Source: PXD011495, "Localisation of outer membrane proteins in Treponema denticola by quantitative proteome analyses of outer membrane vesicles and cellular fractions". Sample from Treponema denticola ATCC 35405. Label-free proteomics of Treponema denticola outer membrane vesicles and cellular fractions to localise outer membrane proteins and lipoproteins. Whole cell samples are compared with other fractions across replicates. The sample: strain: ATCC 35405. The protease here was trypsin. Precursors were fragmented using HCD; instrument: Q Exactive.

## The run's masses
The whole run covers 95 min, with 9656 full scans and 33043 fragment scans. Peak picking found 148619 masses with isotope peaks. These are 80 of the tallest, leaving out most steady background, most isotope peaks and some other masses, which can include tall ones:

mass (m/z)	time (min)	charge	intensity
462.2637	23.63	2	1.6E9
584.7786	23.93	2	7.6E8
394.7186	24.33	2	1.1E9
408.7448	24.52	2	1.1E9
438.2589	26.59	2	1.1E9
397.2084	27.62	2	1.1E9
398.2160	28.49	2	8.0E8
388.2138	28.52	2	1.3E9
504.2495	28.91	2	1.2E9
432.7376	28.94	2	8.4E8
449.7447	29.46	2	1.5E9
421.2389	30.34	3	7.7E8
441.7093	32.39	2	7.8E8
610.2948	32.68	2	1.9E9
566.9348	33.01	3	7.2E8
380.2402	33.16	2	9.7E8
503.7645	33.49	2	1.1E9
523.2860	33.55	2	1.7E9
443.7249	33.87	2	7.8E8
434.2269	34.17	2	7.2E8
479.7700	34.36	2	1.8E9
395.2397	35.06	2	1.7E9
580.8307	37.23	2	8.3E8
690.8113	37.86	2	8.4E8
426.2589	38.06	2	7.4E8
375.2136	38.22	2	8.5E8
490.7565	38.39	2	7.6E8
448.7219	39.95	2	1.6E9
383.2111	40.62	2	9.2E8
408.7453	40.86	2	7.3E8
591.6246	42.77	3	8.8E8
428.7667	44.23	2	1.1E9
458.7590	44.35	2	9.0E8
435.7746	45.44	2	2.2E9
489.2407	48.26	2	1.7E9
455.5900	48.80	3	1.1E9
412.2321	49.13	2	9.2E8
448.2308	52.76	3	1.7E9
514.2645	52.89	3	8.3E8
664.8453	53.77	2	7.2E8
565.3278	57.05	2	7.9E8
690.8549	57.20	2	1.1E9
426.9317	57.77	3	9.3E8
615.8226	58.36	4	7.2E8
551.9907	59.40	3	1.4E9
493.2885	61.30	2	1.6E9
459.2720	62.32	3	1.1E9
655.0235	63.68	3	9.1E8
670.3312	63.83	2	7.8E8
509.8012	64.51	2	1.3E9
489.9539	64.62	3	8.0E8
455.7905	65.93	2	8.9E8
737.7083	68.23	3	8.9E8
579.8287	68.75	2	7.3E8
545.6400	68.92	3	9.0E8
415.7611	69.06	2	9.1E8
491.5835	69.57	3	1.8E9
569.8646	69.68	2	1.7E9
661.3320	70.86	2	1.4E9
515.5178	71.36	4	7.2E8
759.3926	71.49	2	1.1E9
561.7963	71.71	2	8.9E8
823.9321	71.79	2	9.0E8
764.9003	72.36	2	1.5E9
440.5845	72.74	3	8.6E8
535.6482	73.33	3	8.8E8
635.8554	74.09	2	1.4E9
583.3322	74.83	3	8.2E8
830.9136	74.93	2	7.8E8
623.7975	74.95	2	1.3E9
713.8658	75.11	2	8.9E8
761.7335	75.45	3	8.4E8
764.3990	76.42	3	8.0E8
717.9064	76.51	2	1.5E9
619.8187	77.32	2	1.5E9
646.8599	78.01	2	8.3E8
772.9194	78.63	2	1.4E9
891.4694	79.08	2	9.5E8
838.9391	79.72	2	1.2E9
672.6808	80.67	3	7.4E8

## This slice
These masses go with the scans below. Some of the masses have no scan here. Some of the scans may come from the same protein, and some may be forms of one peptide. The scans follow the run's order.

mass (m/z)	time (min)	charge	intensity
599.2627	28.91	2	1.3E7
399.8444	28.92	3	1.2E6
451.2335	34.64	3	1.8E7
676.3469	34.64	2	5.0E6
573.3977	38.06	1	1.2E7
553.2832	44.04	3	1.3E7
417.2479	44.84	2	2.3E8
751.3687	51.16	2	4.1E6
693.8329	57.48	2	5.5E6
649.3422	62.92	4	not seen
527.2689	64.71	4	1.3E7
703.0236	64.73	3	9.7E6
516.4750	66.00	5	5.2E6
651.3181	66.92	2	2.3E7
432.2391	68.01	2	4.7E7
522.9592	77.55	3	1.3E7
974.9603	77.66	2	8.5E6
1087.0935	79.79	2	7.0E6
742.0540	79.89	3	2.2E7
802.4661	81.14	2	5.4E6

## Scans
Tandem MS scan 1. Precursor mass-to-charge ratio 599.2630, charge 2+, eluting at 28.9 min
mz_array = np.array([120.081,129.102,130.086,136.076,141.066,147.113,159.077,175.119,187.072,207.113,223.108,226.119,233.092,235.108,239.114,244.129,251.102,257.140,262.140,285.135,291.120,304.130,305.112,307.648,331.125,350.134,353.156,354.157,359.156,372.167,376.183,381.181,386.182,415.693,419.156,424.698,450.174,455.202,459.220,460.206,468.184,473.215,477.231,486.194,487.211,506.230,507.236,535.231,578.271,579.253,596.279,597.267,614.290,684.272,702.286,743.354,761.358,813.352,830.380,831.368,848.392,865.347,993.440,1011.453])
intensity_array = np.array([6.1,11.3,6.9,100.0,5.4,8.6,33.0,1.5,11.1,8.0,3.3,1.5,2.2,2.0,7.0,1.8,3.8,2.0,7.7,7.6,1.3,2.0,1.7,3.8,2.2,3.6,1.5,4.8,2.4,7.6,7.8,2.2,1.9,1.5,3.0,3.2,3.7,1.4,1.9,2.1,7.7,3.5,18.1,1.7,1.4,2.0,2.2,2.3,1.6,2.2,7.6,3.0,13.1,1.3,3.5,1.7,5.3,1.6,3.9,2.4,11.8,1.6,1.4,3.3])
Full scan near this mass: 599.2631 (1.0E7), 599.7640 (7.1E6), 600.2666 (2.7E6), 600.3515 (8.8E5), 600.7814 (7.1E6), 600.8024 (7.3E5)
ID: DAYSFHTNDK (prob. 99%)
Assignments:
imm. Y: 136.076
a2: 159.077
y4: 477.231
y5: 614.290
y7: 848.392
y1-H2O: 129.102
b2: 187.072
y1: 147.113
AY-CO internal: 207.113
y3: 376.183
HTND internal: 468.184
y2: 262.140
FH internal: 285.135
SFH internal: 372.167
y5-H2O: 596.279
HT internal: 239.114
y1-NH3: 130.086
imm. F: 120.081
y6: 761.358
SFH-H2O internal: 354.157
y7-H2O: 830.380
YS internal: 251.102
y5++: 307.648
b3: 350.134
SFHT internal: 473.215
y8: 1011.453
YS-CO internal: 223.108
y7++: 424.698
y5-NH3: 597.267
b4-H2O: 419.156
y7-NH3: 831.368
y3-NH3: 359.156
YSFH internal: 535.231
YS-H2O internal: 233.092
y6++: 381.181
TND internal: 331.125
y4-NH3: 460.206
AY internal: 235.108
y8++: 506.230
FH-CO internal: 257.140
FHT internal: 386.182
y4-H2O: 459.220
y2-H2O: 244.129
y6-H2O: 743.354
y7-H2O++: 415.693
HTN internal: 353.156
y8-H2O: 993.440

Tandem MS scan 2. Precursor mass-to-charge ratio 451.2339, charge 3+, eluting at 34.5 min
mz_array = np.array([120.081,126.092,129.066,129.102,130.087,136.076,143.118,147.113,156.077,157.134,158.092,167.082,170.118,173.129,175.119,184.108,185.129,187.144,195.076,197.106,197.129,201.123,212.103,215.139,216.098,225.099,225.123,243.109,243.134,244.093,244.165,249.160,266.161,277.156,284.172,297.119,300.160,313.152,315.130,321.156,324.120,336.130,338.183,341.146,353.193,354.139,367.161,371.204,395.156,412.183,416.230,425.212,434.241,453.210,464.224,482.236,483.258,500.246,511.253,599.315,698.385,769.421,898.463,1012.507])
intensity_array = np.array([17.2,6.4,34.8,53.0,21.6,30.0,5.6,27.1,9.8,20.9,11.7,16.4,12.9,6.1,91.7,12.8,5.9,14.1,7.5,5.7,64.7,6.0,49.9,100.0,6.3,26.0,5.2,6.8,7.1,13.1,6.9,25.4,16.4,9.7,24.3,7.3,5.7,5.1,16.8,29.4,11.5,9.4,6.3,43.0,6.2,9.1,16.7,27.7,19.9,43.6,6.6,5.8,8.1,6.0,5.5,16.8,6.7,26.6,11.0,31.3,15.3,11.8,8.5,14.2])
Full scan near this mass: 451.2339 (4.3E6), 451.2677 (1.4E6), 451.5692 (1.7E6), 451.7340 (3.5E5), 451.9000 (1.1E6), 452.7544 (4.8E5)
ID: EIPNEAVVESHK (prob. 99%)
Assignments:
a2: 215.139
y1-H2O: 129.102
PNEA internal: 412.183
PNE internal: 341.146
y5: 599.315
y3: 371.204
y1: 147.113
y4: 500.246
y2: 284.172
y1-NH3: 130.087
y4-H2O: 482.236
NEA internal: 315.130
y2-H2O: 266.161
y6: 698.385
y9: 1012.507
y7: 769.421
PNEAV internal: 511.253
ESH-H2O internal: 336.130
ESH internal: 354.139
y8: 898.463
NEA-H2O internal: 297.119
b2: 243.134
y3-H2O: 353.193
VESH internal: 453.210
y5++: 300.160
b2-H2O: 225.123

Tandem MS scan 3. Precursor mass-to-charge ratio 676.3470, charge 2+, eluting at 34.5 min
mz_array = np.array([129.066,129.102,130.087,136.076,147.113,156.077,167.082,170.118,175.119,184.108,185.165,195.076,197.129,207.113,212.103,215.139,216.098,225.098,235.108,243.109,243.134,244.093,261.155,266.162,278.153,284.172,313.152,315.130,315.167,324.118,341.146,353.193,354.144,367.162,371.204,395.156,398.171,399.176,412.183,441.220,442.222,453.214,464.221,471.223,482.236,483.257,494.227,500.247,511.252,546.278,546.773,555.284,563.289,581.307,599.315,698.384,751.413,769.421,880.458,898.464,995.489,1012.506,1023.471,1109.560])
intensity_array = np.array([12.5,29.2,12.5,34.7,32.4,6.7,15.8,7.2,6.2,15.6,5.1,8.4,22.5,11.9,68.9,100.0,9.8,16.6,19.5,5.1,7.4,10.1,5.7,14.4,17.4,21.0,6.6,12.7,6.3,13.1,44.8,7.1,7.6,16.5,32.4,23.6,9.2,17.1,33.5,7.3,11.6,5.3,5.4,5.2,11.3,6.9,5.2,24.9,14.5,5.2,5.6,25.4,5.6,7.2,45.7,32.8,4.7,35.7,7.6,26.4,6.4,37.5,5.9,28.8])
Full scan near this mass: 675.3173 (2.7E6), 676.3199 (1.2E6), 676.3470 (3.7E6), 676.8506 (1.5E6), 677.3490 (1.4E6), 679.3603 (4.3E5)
The same neutral mass as scan 2, at another charge and at about the same time. Shared peaks include scan 2's y2, y3, y4, y5, y6, y7, y8 and y9.
ID: EIPNEAVVESHK (prob. 99%)
Assignments:
a2: 215.139
PN internal: 212.103
y5: 599.315
PNE internal: 341.146
y9: 1012.506
y7: 769.421
PNEA internal: 412.183
y6: 698.384
y1: 147.113
y3: 371.204
y1-H2O: 129.102
y10: 1109.560
y8: 898.464
y10++: 555.284
y4: 500.247
y2: 284.172
SH internal: 225.098
PN-CO internal: 184.108
PNEAV internal: 511.252
y2-H2O: 266.162
NEA internal: 315.130
y1-NH3: 130.087
y4-H2O: 482.236
NE internal: 244.093
NE-CO internal: 216.098
y8-H2O: 880.458
b2: 243.134
y8-NH3++: 441.220
y5-H2O: 581.307
y3-H2O: 353.193
y9-NH3: 995.489
y10-NH3++: 546.773
y10-H2O++: 546.278
y7-H2O: 751.413

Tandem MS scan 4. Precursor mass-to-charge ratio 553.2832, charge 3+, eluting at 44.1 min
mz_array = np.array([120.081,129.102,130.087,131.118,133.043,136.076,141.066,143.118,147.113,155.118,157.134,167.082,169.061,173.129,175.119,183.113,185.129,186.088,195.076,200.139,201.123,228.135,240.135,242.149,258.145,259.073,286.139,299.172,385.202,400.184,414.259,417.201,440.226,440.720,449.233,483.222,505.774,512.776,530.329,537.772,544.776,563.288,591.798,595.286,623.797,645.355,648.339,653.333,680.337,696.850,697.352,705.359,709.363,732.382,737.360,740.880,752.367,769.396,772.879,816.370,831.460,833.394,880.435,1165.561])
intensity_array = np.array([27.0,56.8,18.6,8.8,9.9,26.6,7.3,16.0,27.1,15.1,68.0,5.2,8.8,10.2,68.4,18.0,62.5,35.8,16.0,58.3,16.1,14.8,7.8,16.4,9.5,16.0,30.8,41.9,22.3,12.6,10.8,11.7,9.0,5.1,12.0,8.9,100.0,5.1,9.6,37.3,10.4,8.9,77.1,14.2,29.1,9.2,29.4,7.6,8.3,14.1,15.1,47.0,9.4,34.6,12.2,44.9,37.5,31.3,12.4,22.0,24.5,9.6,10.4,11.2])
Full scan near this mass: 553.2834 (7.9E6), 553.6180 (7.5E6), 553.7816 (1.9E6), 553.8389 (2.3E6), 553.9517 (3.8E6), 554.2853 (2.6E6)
ID: IANIGDIQPEEM(ox)RR (prob. 99%)
Assignments:
y8-CH4SO++: 505.774
y10-CH4SO++: 591.798
y1: 175.119
a2: 157.134
b2: 185.129
y12-CH4SO++: 705.359
y13-CH4SO++: 740.880
b3: 299.172
y8++: 537.772
y6-CH4SO: 769.396
IGD internal: 286.139
y11-CH4SO++: 648.339
y10++: 623.797
y6-CH4SO++: 385.202
y6-NH3: 816.370
y9++: 595.286
NIGD internal: 400.184
y13++: 772.879
y12++: 737.360
y6++: 417.201
y3-CH4SO: 414.259
y6: 833.394
y9-CH4SO++: 563.288
y11++: 680.337

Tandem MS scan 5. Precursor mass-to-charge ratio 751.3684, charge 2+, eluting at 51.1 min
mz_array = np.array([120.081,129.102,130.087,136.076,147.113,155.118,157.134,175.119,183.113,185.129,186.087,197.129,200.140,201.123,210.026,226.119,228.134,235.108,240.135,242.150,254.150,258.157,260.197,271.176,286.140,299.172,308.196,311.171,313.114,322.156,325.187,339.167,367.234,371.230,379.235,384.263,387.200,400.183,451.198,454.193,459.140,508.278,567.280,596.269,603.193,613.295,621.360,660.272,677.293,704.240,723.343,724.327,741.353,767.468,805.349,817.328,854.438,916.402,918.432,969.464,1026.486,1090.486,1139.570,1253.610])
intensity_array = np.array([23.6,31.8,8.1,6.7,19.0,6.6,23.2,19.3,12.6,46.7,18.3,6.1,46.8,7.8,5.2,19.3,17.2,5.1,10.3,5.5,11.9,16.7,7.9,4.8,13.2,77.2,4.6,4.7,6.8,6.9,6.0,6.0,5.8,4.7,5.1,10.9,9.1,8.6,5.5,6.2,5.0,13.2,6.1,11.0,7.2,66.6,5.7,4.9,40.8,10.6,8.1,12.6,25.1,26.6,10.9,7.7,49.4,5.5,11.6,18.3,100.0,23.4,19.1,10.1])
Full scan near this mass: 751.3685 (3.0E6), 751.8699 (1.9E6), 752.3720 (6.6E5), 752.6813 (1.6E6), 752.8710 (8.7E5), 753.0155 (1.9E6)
Relative to scan 4, this peptide measures about 156.11 Da lighter. Shared peaks include scan 4's b2, b3 and y1. Shifted by that mass: scan 4's y6 to 677.293 (y5 here).
ID: IANIGDIQPEEM(ox)R (prob. 99%)
Assignments:
y9-CH4SO: 1026.486
b3: 299.172
y5-CH4SO: 613.295
y7-CH4SO: 854.438
b2: 185.129
y5: 677.293
y6-CH4SO: 741.353
y9: 1090.486
a2: 157.134
y1: 175.119
y10-CH4SO: 1139.570
y8-CH4SO: 969.464
y2-CH4SO: 258.157
IGD internal: 286.140
y7: 918.432
y6: 805.349
y11-CH4SO: 1253.610
y3-CH4SO: 387.200
NIGD internal: 400.183
y2: 322.156
b6-NH3: 567.280
y3: 451.198
y5-NH3: 660.272
a3: 271.176

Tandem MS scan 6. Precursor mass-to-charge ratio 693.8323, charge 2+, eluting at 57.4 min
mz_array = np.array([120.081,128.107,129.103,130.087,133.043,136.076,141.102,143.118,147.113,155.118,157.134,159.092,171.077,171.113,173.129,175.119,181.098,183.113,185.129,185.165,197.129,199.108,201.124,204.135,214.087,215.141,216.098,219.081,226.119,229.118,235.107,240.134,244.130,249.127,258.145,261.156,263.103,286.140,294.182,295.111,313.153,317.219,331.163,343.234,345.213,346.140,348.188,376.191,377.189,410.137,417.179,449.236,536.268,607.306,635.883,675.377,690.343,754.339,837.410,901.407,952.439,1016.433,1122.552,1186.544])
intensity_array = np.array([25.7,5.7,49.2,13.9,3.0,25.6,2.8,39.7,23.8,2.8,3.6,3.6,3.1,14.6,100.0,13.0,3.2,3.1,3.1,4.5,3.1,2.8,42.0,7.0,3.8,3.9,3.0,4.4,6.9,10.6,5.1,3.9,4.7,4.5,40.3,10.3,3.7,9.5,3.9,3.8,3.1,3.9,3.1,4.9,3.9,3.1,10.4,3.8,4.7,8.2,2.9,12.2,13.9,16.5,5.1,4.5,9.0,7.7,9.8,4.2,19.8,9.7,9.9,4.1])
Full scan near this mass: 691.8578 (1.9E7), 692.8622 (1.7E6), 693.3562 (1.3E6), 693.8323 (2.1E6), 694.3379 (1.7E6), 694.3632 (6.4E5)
ID: SLGIDFM(ox)ASTSNK (prob. 99%)
Assignments:
a2: 173.129
y1-H2O: 129.103
b2: 201.124
b3: 258.145
LG-CO internal: 143.118
imm. F: 120.081
y1: 147.113
y9-CH4SO: 952.439
y6: 607.306
LG internal: 171.113
y1-NH3: 130.087
y5: 536.268
y4: 449.236
ID internal: 229.118
y3: 348.188
y2: 261.156
y11-CH4SO: 1122.552
y8-CH4SO: 837.410
y9: 1016.433
GID internal: 286.140
y7-CH4SO: 690.343
DFM(ox) internal: 410.137
y7: 754.339
DF-CO internal: 235.107
y2-NH3: 244.130
M(ox)A internal: 219.081
y8: 901.407
y11: 1186.544
b3-H2O: 240.134
FM(ox) internal: 295.111
DF internal: 263.103
y3-NH3: 331.163
b2-H2O: 183.113

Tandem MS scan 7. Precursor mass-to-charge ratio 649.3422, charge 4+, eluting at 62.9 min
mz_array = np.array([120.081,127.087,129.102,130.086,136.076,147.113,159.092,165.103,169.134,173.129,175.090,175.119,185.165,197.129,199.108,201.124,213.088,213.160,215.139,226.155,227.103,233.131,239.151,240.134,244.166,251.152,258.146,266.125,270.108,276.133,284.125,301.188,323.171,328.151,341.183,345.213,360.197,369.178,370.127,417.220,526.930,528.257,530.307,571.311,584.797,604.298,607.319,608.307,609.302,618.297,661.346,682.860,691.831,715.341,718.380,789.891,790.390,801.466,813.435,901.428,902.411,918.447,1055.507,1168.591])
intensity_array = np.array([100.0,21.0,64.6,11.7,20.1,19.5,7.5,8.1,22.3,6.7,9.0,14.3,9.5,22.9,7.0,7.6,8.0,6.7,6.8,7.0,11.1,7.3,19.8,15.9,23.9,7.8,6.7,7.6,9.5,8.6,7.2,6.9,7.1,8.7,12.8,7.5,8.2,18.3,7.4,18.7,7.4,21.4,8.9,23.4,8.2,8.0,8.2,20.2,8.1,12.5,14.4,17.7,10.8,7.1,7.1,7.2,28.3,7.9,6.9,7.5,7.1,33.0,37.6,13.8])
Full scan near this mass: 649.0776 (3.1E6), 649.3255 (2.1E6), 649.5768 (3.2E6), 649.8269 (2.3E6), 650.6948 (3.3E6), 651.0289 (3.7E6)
ID: M(ox)LVKEEHQSHFITAILEPETPK at M+1 (prob. 90%)
Assignments:
imm. F: 120.081
y1-H2O: 129.102
b13-NH3++: 790.390
y2: 244.166
y5: 571.311
b2-CH4SO: 197.129
y1: 147.113
b10++: 618.297
y1-NH3: 130.086
b11++: 691.831
PET internal: 328.151
b3: 360.197
y3: 345.213
a2: 233.131
b13-H2O++: 789.891
y2-H2O: 226.155
y7: 813.435

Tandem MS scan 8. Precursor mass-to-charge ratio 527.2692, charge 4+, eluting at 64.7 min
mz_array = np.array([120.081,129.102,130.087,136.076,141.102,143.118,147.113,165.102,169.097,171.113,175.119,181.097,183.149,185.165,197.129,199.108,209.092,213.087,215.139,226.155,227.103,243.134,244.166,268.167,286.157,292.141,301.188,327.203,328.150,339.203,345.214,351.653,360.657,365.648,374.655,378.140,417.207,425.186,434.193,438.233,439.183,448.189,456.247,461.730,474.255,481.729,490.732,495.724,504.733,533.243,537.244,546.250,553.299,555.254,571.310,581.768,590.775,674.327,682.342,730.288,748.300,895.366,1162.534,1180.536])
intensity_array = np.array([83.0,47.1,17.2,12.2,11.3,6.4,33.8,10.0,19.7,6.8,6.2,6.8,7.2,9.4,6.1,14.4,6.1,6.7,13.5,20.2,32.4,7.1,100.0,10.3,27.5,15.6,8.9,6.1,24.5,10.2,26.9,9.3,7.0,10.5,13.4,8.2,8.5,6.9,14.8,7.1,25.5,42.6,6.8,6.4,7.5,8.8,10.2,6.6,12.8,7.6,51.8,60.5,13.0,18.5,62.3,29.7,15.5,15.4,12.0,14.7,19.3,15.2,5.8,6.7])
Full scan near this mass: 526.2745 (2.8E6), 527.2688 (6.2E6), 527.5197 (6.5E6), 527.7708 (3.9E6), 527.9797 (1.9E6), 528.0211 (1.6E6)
ID: EEHQSHFITAILEPETPK (prob. 99%)
Assignments:
y2: 244.166
imm. F: 120.081
y5: 571.310
b9-H2O++: 546.250
y1-H2O: 129.102
b7++: 448.189
y1: 147.113
EP internal: 227.103
b10-H2O++: 581.768
y5++: 286.157
y3: 345.214
b7-H2O++: 439.183
PET internal: 328.150
y2-H2O: 226.155
b6: 748.300
b9++: 555.254
y1-NH3: 130.087
b10++: 590.775
b7: 895.366
b6-H2O: 730.288
TP internal: 199.108
IT internal: 215.139
b6++: 374.655
y5-H2O: 553.299
b8++: 504.733
y6-H2O: 682.342
b6-H2O++: 365.648
b3-H2O: 378.140
y4: 474.255
LE internal: 243.134
y4-H2O: 456.247
TP-H2O internal: 181.097
TP-CO internal: 171.113
b10: 1180.536
b8-H2O++: 495.724
EP-H2O internal: 209.092
y3-H2O: 327.203
IT-H2O internal: 197.129
b10-H2O: 1162.534

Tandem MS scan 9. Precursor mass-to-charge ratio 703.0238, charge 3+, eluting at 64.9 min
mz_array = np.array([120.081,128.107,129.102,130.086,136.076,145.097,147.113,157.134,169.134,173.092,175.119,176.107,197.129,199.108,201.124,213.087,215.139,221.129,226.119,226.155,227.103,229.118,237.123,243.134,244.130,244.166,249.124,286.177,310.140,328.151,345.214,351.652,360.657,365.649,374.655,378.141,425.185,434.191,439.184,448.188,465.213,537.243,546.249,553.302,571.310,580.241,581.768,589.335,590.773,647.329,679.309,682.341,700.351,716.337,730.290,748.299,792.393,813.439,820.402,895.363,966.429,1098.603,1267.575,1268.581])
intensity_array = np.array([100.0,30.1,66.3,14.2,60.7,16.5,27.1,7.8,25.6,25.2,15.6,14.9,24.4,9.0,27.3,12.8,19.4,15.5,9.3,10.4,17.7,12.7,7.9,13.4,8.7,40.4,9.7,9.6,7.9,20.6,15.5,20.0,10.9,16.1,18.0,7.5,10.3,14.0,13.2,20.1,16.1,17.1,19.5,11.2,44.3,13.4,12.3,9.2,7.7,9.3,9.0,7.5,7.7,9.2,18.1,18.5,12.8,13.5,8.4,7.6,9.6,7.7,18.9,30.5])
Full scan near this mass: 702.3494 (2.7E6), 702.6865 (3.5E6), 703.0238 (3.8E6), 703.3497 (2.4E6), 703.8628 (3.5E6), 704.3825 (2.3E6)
ID: EEHQSHFITAILEPETPK at M+1 (prob. 99%)
Assignments:
imm. F: 120.081
y1-H2O: 129.102
y5: 571.310
y2: 244.166
y1: 147.113
PET internal: 328.151
b7++: 448.188
b9-H2O++: 546.249
b6: 748.299
b6-H2O: 730.290
b6++: 374.655
b6-H2O++: 365.649
y3: 345.214
y1-NH3: 130.086
y7: 813.439
b7-H2O++: 439.184
y4-NH3++: 229.118
b10-H2O++: 581.768
y5-H2O: 553.302
y2-H2O: 226.155
ITA internal: 286.177
PET-H2O internal: 310.140
b10++: 590.773
y10: 1098.603
y6: 700.351
b7: 895.363
b3-H2O: 378.141
y6-H2O: 682.341

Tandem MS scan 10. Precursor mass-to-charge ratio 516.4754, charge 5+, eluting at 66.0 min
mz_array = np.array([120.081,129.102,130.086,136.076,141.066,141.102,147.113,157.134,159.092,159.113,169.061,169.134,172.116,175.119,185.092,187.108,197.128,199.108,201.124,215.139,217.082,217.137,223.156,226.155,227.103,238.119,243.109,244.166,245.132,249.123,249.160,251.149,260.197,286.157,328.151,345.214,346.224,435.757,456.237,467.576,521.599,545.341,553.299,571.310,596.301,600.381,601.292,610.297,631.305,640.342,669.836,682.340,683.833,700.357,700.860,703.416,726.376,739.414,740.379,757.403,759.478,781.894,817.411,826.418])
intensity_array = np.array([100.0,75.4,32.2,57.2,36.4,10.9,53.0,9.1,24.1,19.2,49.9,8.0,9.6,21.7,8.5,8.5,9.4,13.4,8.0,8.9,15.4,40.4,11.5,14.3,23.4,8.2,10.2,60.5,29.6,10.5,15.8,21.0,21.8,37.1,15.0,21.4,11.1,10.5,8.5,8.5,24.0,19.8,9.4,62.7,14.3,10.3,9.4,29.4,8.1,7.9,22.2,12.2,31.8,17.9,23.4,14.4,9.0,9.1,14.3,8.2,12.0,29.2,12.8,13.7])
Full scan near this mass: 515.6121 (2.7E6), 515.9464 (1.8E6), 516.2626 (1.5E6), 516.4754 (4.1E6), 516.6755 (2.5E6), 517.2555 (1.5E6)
ID: MLVKEEHQSHFITAILEPETPK at M+1 (prob. 90%)
Assignments:
imm. F: 120.081
y1-H2O: 129.102
y5: 571.310
y2: 244.166
y1: 147.113
a2: 217.137
y5++: 286.157
y1-NH3: 130.086
b11++: 683.833
b2: 245.132
b10++: 610.297
b13-H2O++: 781.894
EP internal: 227.103
y3: 345.214
y6: 700.357
PET internal: 328.151
b12++: 740.379
y2-H2O: 226.155
b14++: 826.418
TP internal: 199.108
b14-H2O++: 817.411
y6-H2O: 682.340
b10-H2O++: 601.292
IT-H2O internal: 197.128
y5-H2O: 553.299
y13-H2O++: 739.414
IT internal: 215.139

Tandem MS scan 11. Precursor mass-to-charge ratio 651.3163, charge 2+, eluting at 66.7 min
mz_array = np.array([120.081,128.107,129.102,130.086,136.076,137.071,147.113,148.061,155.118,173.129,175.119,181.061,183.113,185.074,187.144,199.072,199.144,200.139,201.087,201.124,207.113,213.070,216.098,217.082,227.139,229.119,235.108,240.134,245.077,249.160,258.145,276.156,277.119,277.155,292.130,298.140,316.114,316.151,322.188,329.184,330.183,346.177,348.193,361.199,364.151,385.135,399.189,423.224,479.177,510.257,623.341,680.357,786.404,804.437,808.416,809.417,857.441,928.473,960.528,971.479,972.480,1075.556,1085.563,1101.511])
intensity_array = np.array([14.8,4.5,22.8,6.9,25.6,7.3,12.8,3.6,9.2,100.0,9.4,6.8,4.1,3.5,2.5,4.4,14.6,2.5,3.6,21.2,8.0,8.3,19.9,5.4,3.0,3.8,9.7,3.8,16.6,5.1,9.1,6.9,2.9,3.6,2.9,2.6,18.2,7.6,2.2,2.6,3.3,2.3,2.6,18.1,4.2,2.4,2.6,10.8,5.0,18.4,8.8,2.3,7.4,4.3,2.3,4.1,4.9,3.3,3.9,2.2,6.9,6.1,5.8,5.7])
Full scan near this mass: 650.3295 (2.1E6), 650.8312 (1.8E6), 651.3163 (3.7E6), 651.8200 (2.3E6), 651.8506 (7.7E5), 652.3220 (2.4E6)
ID: SLDEAYLSFEK (prob. 99%)
Assignments:
a2: 173.129
imm. Y: 136.076
y1-H2O: 129.102
b2: 201.124
y4: 510.257
DEA internal: 316.114
DE internal: 245.077
imm. F: 120.081
y1: 147.113
y3: 423.224
AY internal: 235.108
y2-H2O: 258.145
y5: 623.341
AY-CO internal: 207.113
b3: 316.151
y6: 786.404
y2: 276.156
y1-NH3: 130.086
y9: 1101.511
DE-CO internal: 217.082
YL-CO internal: 249.160
DEAY internal: 479.177
y7: 857.441
EAY internal: 364.151
b2-H2O: 183.113
LD internal: 229.119
YL internal: 277.155
EA internal: 201.087
FE internal: 277.119
b3-H2O: 298.140
AYL internal: 348.193

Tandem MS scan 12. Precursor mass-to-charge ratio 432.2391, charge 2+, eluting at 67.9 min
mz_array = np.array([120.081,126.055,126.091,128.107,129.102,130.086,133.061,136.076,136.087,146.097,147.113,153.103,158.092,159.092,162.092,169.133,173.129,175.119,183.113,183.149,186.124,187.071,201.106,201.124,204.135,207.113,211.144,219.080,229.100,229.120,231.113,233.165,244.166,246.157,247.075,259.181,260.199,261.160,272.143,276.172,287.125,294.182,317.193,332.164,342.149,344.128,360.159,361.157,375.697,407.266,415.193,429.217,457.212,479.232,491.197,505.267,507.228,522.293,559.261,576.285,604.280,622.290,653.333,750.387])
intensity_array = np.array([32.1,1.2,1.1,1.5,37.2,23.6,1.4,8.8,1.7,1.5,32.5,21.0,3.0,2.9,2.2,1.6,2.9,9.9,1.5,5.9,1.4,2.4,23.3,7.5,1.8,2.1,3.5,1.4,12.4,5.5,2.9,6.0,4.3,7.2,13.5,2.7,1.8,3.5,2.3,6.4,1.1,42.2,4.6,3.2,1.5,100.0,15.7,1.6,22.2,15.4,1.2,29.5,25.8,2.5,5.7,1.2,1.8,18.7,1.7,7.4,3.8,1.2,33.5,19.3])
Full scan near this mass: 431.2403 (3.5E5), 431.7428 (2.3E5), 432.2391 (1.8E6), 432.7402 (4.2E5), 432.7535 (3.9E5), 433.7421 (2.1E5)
ID: IPMDIFK (prob. 99%)
Assignments:
PMD internal: 344.128
y2: 294.182
y1-H2O: 129.102
y5: 653.333
y1: 147.113
imm. F: 120.081
a4: 429.217
b4: 457.212
y1-NH3: 130.086
PM-CO internal: 201.106
y6++: 375.697
y6: 750.387
y4: 522.293
MDI internal: 360.159
y3: 407.266
MD internal: 247.075
PM internal: 229.100
DI-CO internal: 201.124
y2-H2O: 276.172
IF-CO internal: 233.165
a2: 183.149
DI internal: 229.120
PMDIF internal: 604.280
IF internal: 261.160
b2: 211.144
MDIF internal: 507.228
MD-CO internal: 219.080
y4-NH3: 505.267

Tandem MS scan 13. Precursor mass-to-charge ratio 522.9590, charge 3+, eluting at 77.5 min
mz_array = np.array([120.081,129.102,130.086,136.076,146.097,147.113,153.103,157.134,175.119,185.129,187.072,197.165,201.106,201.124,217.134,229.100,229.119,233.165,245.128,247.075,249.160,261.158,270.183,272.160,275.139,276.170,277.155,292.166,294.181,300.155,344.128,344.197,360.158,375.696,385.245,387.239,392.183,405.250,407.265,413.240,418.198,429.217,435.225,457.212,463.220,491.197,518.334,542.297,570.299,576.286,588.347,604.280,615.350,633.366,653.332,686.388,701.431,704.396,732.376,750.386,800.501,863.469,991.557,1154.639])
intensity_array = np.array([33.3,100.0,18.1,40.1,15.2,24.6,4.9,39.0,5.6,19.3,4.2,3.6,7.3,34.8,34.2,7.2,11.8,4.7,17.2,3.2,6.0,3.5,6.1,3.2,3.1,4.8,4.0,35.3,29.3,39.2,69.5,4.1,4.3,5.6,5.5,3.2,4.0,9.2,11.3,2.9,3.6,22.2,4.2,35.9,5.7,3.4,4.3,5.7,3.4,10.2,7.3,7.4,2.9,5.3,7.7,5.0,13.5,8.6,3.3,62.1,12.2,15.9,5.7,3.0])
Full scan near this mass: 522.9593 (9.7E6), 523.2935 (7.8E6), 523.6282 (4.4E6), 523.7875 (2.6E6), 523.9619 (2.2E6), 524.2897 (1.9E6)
Against scan 12, the neutral mass is about 703.39 Da heavier. Recurring here: that scan's y1, y2, y3, y5, y6 and y6++.
ID: IADIYKIPMDIFK (prob. 99%)
Assignments:
y1-H2O: 129.102
PMD internal: 344.128
y6: 750.386
imm. Y: 136.076
b3: 300.155
a2: 157.134
IPMD internal: 457.212
YK internal: 292.166
DI-CO internal: 201.124
imm. F: 120.081
y2: 294.181
y1: 147.113
b2: 185.129
y1-NH3: 130.086
y7: 863.469
DI internal: 229.119
y3: 407.265
IYK internal: 405.250
b6: 704.396
y5: 653.332
PMDIF internal: 604.280
PM-CO internal: 201.106
PM internal: 229.100
y8: 991.557
ADIY internal: 463.220
y6++: 375.696
a4: 385.245
b6-H2O: 686.388
y2-H2O: 276.170
IF-CO internal: 233.165
MDI internal: 360.158
IYKI internal: 518.334
AD internal: 187.072
y2-NH3: 277.155
DIY internal: 392.183
IF internal: 261.158
y6-H2O: 732.376
MD internal: 247.075
a3: 272.160
b4: 413.240

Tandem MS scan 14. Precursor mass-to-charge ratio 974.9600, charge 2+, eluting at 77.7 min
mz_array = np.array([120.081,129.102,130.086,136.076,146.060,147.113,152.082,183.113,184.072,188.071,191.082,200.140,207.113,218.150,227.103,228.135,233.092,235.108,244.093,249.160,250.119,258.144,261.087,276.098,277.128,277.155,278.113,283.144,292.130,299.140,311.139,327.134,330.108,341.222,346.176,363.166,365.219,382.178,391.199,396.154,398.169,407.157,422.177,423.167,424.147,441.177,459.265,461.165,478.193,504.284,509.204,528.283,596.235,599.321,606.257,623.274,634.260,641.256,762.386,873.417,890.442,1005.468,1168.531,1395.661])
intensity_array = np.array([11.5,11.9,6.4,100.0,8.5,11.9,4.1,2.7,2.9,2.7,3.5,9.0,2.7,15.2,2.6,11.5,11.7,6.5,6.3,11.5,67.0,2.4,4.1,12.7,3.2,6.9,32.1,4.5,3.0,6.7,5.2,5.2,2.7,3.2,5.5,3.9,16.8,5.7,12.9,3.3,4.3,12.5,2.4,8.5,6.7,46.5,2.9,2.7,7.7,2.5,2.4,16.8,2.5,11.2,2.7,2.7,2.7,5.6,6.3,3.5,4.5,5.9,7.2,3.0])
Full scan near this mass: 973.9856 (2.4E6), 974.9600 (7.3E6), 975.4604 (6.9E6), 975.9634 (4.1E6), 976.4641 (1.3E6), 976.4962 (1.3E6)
ID: NYYLNLYDQYAYFAK (prob. 99%)
Assignments:
imm. Y: 136.076
a2: 250.119
b3: 441.177
b2: 278.113
y4: 528.283
y3: 365.219
y2: 218.150
YLN internal: 391.199
YDQ internal: 407.157
y1: 147.113
y1-H2O: 129.102
YL-CO internal: 249.160
LN internal: 228.135
imm. F: 120.081
y5: 599.321
y2-H2O: 200.140
b3-H2O: 423.167
DQYA internal: 478.193
y9: 1168.531
YL internal: 277.155
YY-CO internal: 299.140
b3-NH3: 424.147
YA internal: 235.108
y1-NH3: 130.086
y6: 762.386
DQ internal: 244.093
y8: 1005.468
AYF internal: 382.178
YY internal: 327.134
YF internal: 311.139
y7: 890.442
YF-CO internal: 283.144
YAY internal: 398.169
b2-NH3: 261.087
QYA internal: 363.166
y7-NH3: 873.417
QY internal: 292.130
y11: 1395.661
YA-CO internal: 207.113
YLNL internal: 504.284

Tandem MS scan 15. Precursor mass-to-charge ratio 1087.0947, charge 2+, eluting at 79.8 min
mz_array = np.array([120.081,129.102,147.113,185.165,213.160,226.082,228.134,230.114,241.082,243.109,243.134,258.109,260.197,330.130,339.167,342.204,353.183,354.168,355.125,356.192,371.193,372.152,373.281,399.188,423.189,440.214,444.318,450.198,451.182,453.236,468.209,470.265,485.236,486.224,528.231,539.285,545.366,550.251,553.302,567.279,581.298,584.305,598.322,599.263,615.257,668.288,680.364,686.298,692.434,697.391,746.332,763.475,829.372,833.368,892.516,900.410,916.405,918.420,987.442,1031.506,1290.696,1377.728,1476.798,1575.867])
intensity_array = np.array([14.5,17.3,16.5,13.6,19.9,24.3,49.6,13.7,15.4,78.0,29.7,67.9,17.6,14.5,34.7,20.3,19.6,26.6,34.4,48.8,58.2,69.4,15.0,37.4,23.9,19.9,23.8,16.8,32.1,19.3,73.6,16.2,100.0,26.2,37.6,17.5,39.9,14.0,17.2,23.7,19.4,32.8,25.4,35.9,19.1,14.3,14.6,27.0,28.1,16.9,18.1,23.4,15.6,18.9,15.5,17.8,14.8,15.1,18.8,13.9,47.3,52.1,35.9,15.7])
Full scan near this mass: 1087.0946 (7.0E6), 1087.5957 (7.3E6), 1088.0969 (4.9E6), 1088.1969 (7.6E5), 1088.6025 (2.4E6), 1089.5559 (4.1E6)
ID: LNQELVVSPTAEEAFTALLK (prob. 99%)
Assignments:
b4: 485.236
NQ internal: 243.109
b4-NH3: 468.209
NQE internal: 372.152
QE internal: 258.109
QEL internal: 371.193
y13: 1377.728
b2: 228.134
b3: 356.192
y12: 1290.696
y5: 545.366
PTAEE internal: 528.231
PTAE internal: 399.188
y14: 1476.798
b3-NH3: 339.167
EL internal: 243.134
y6: 692.434
b5: 598.322
y4: 444.318
y7: 763.475
ELV internal: 342.204
LV internal: 213.160
QEL-H2O internal: 353.183
b5-NH3: 581.298
y2: 260.197
y1-H2O: 129.102
b6: 697.391
y1: 147.113
QELV internal: 470.265
y15: 1575.867
y8: 892.516
y3: 373.281
b6-NH3: 680.364
AEE internal: 330.130
imm. F: 120.081
QE-CO internal: 230.114
LV-CO internal: 185.165

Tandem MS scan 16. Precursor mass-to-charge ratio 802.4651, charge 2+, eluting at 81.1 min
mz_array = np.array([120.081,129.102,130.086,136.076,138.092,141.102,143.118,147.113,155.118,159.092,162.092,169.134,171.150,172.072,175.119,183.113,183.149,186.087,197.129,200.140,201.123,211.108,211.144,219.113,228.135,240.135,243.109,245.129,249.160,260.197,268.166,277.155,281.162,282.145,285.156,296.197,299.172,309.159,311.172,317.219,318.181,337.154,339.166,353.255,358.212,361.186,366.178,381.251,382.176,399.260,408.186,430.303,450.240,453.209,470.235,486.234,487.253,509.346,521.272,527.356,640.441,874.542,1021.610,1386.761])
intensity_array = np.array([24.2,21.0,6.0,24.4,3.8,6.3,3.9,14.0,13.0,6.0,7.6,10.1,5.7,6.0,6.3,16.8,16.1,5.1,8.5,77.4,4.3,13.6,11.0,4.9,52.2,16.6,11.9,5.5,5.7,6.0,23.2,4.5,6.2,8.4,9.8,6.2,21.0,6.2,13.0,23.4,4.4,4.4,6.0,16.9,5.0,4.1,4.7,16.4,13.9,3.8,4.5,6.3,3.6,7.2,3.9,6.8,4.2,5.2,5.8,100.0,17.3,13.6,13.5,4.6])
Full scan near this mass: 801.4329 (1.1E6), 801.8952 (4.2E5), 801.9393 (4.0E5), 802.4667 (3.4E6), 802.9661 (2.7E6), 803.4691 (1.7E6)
ID: NLANGLFAYLPLGLK (prob. 99%)
Assignments:
y5: 527.356
a2: 200.140
b2: 228.135
imm. Y: 136.076
imm. F: 120.081
y3: 317.219
PLG internal: 268.166
b3: 299.172
y1-H2O: 129.102
y6: 640.441
LPLG internal: 381.251
LP-CO internal: 183.149
y1: 147.113
FAY internal: 382.176
b2-NH3: 211.108
y8: 874.542
y9: 1021.610
ANG internal: 243.109
LP internal: 211.144
NGL internal: 285.156
b3-NH3: 282.145
b5-NH3: 453.209
y4: 430.303
b3-H2O: 281.162
y2: 260.197
NG internal: 172.072
y1-NH3: 130.086
YL-CO internal: 249.160
AN internal: 186.087
FA internal: 219.113
YL internal: 277.155
GLF internal: 318.181
b5: 470.235

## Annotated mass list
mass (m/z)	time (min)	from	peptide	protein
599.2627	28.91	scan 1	DAYSFHTNDK	proS
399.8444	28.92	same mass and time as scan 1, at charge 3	DAYSFHTNDK	proS
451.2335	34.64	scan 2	EIPNEAVVESHK	proS
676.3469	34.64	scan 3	EIPNEAVVESHK	proS
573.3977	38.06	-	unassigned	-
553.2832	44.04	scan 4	IANIGDIQPEEM(ox)RR	pntC
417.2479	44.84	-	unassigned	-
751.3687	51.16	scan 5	IANIGDIQPEEM(ox)R	pntC
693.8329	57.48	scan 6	SLGIDFM(ox)ASTSNK	pntC
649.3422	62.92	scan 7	M(ox)LVKEEHQSHFITAILEPETPK at M+1	pntC
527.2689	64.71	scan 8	EEHQSHFITAILEPETPK	pntC
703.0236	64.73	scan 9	EEHQSHFITAILEPETPK at M+1	pntC
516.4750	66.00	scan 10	MLVKEEHQSHFITAILEPETPK at M+1	pntC
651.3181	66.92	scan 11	SLDEAYLSFEK	proS
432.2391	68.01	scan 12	IPMDIFK	pntC
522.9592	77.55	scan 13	IADIYKIPMDIFK	pntC
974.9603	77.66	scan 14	NYYLNLYDQYAYFAK	pntC
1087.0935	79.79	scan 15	LNQELVVSPTAEEAFTALLK	proS
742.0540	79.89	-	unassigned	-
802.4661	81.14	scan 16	NLANGLFAYLPLGLK	proS

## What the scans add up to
- Scans 1, 2, 3, 11, 15 and 16: 5 peptides of Proline--tRNA ligase (proS, Q73KJ8). These scans cover residues 13-24, 34-48, 100-119 and 159-179 of its 595 residues.
- Scans 4, 5, 6, 7, 8, 9, 10, 12, 13 and 14: 8 peptides of Bifunctional 2-aminoethylphosphonate cytidylyltransferase/aminotransferase (pntC, Q73MU2). These scans cover residues 347-359, 429-441, 469-483, 536-557 and 587-600 of its 616 residues.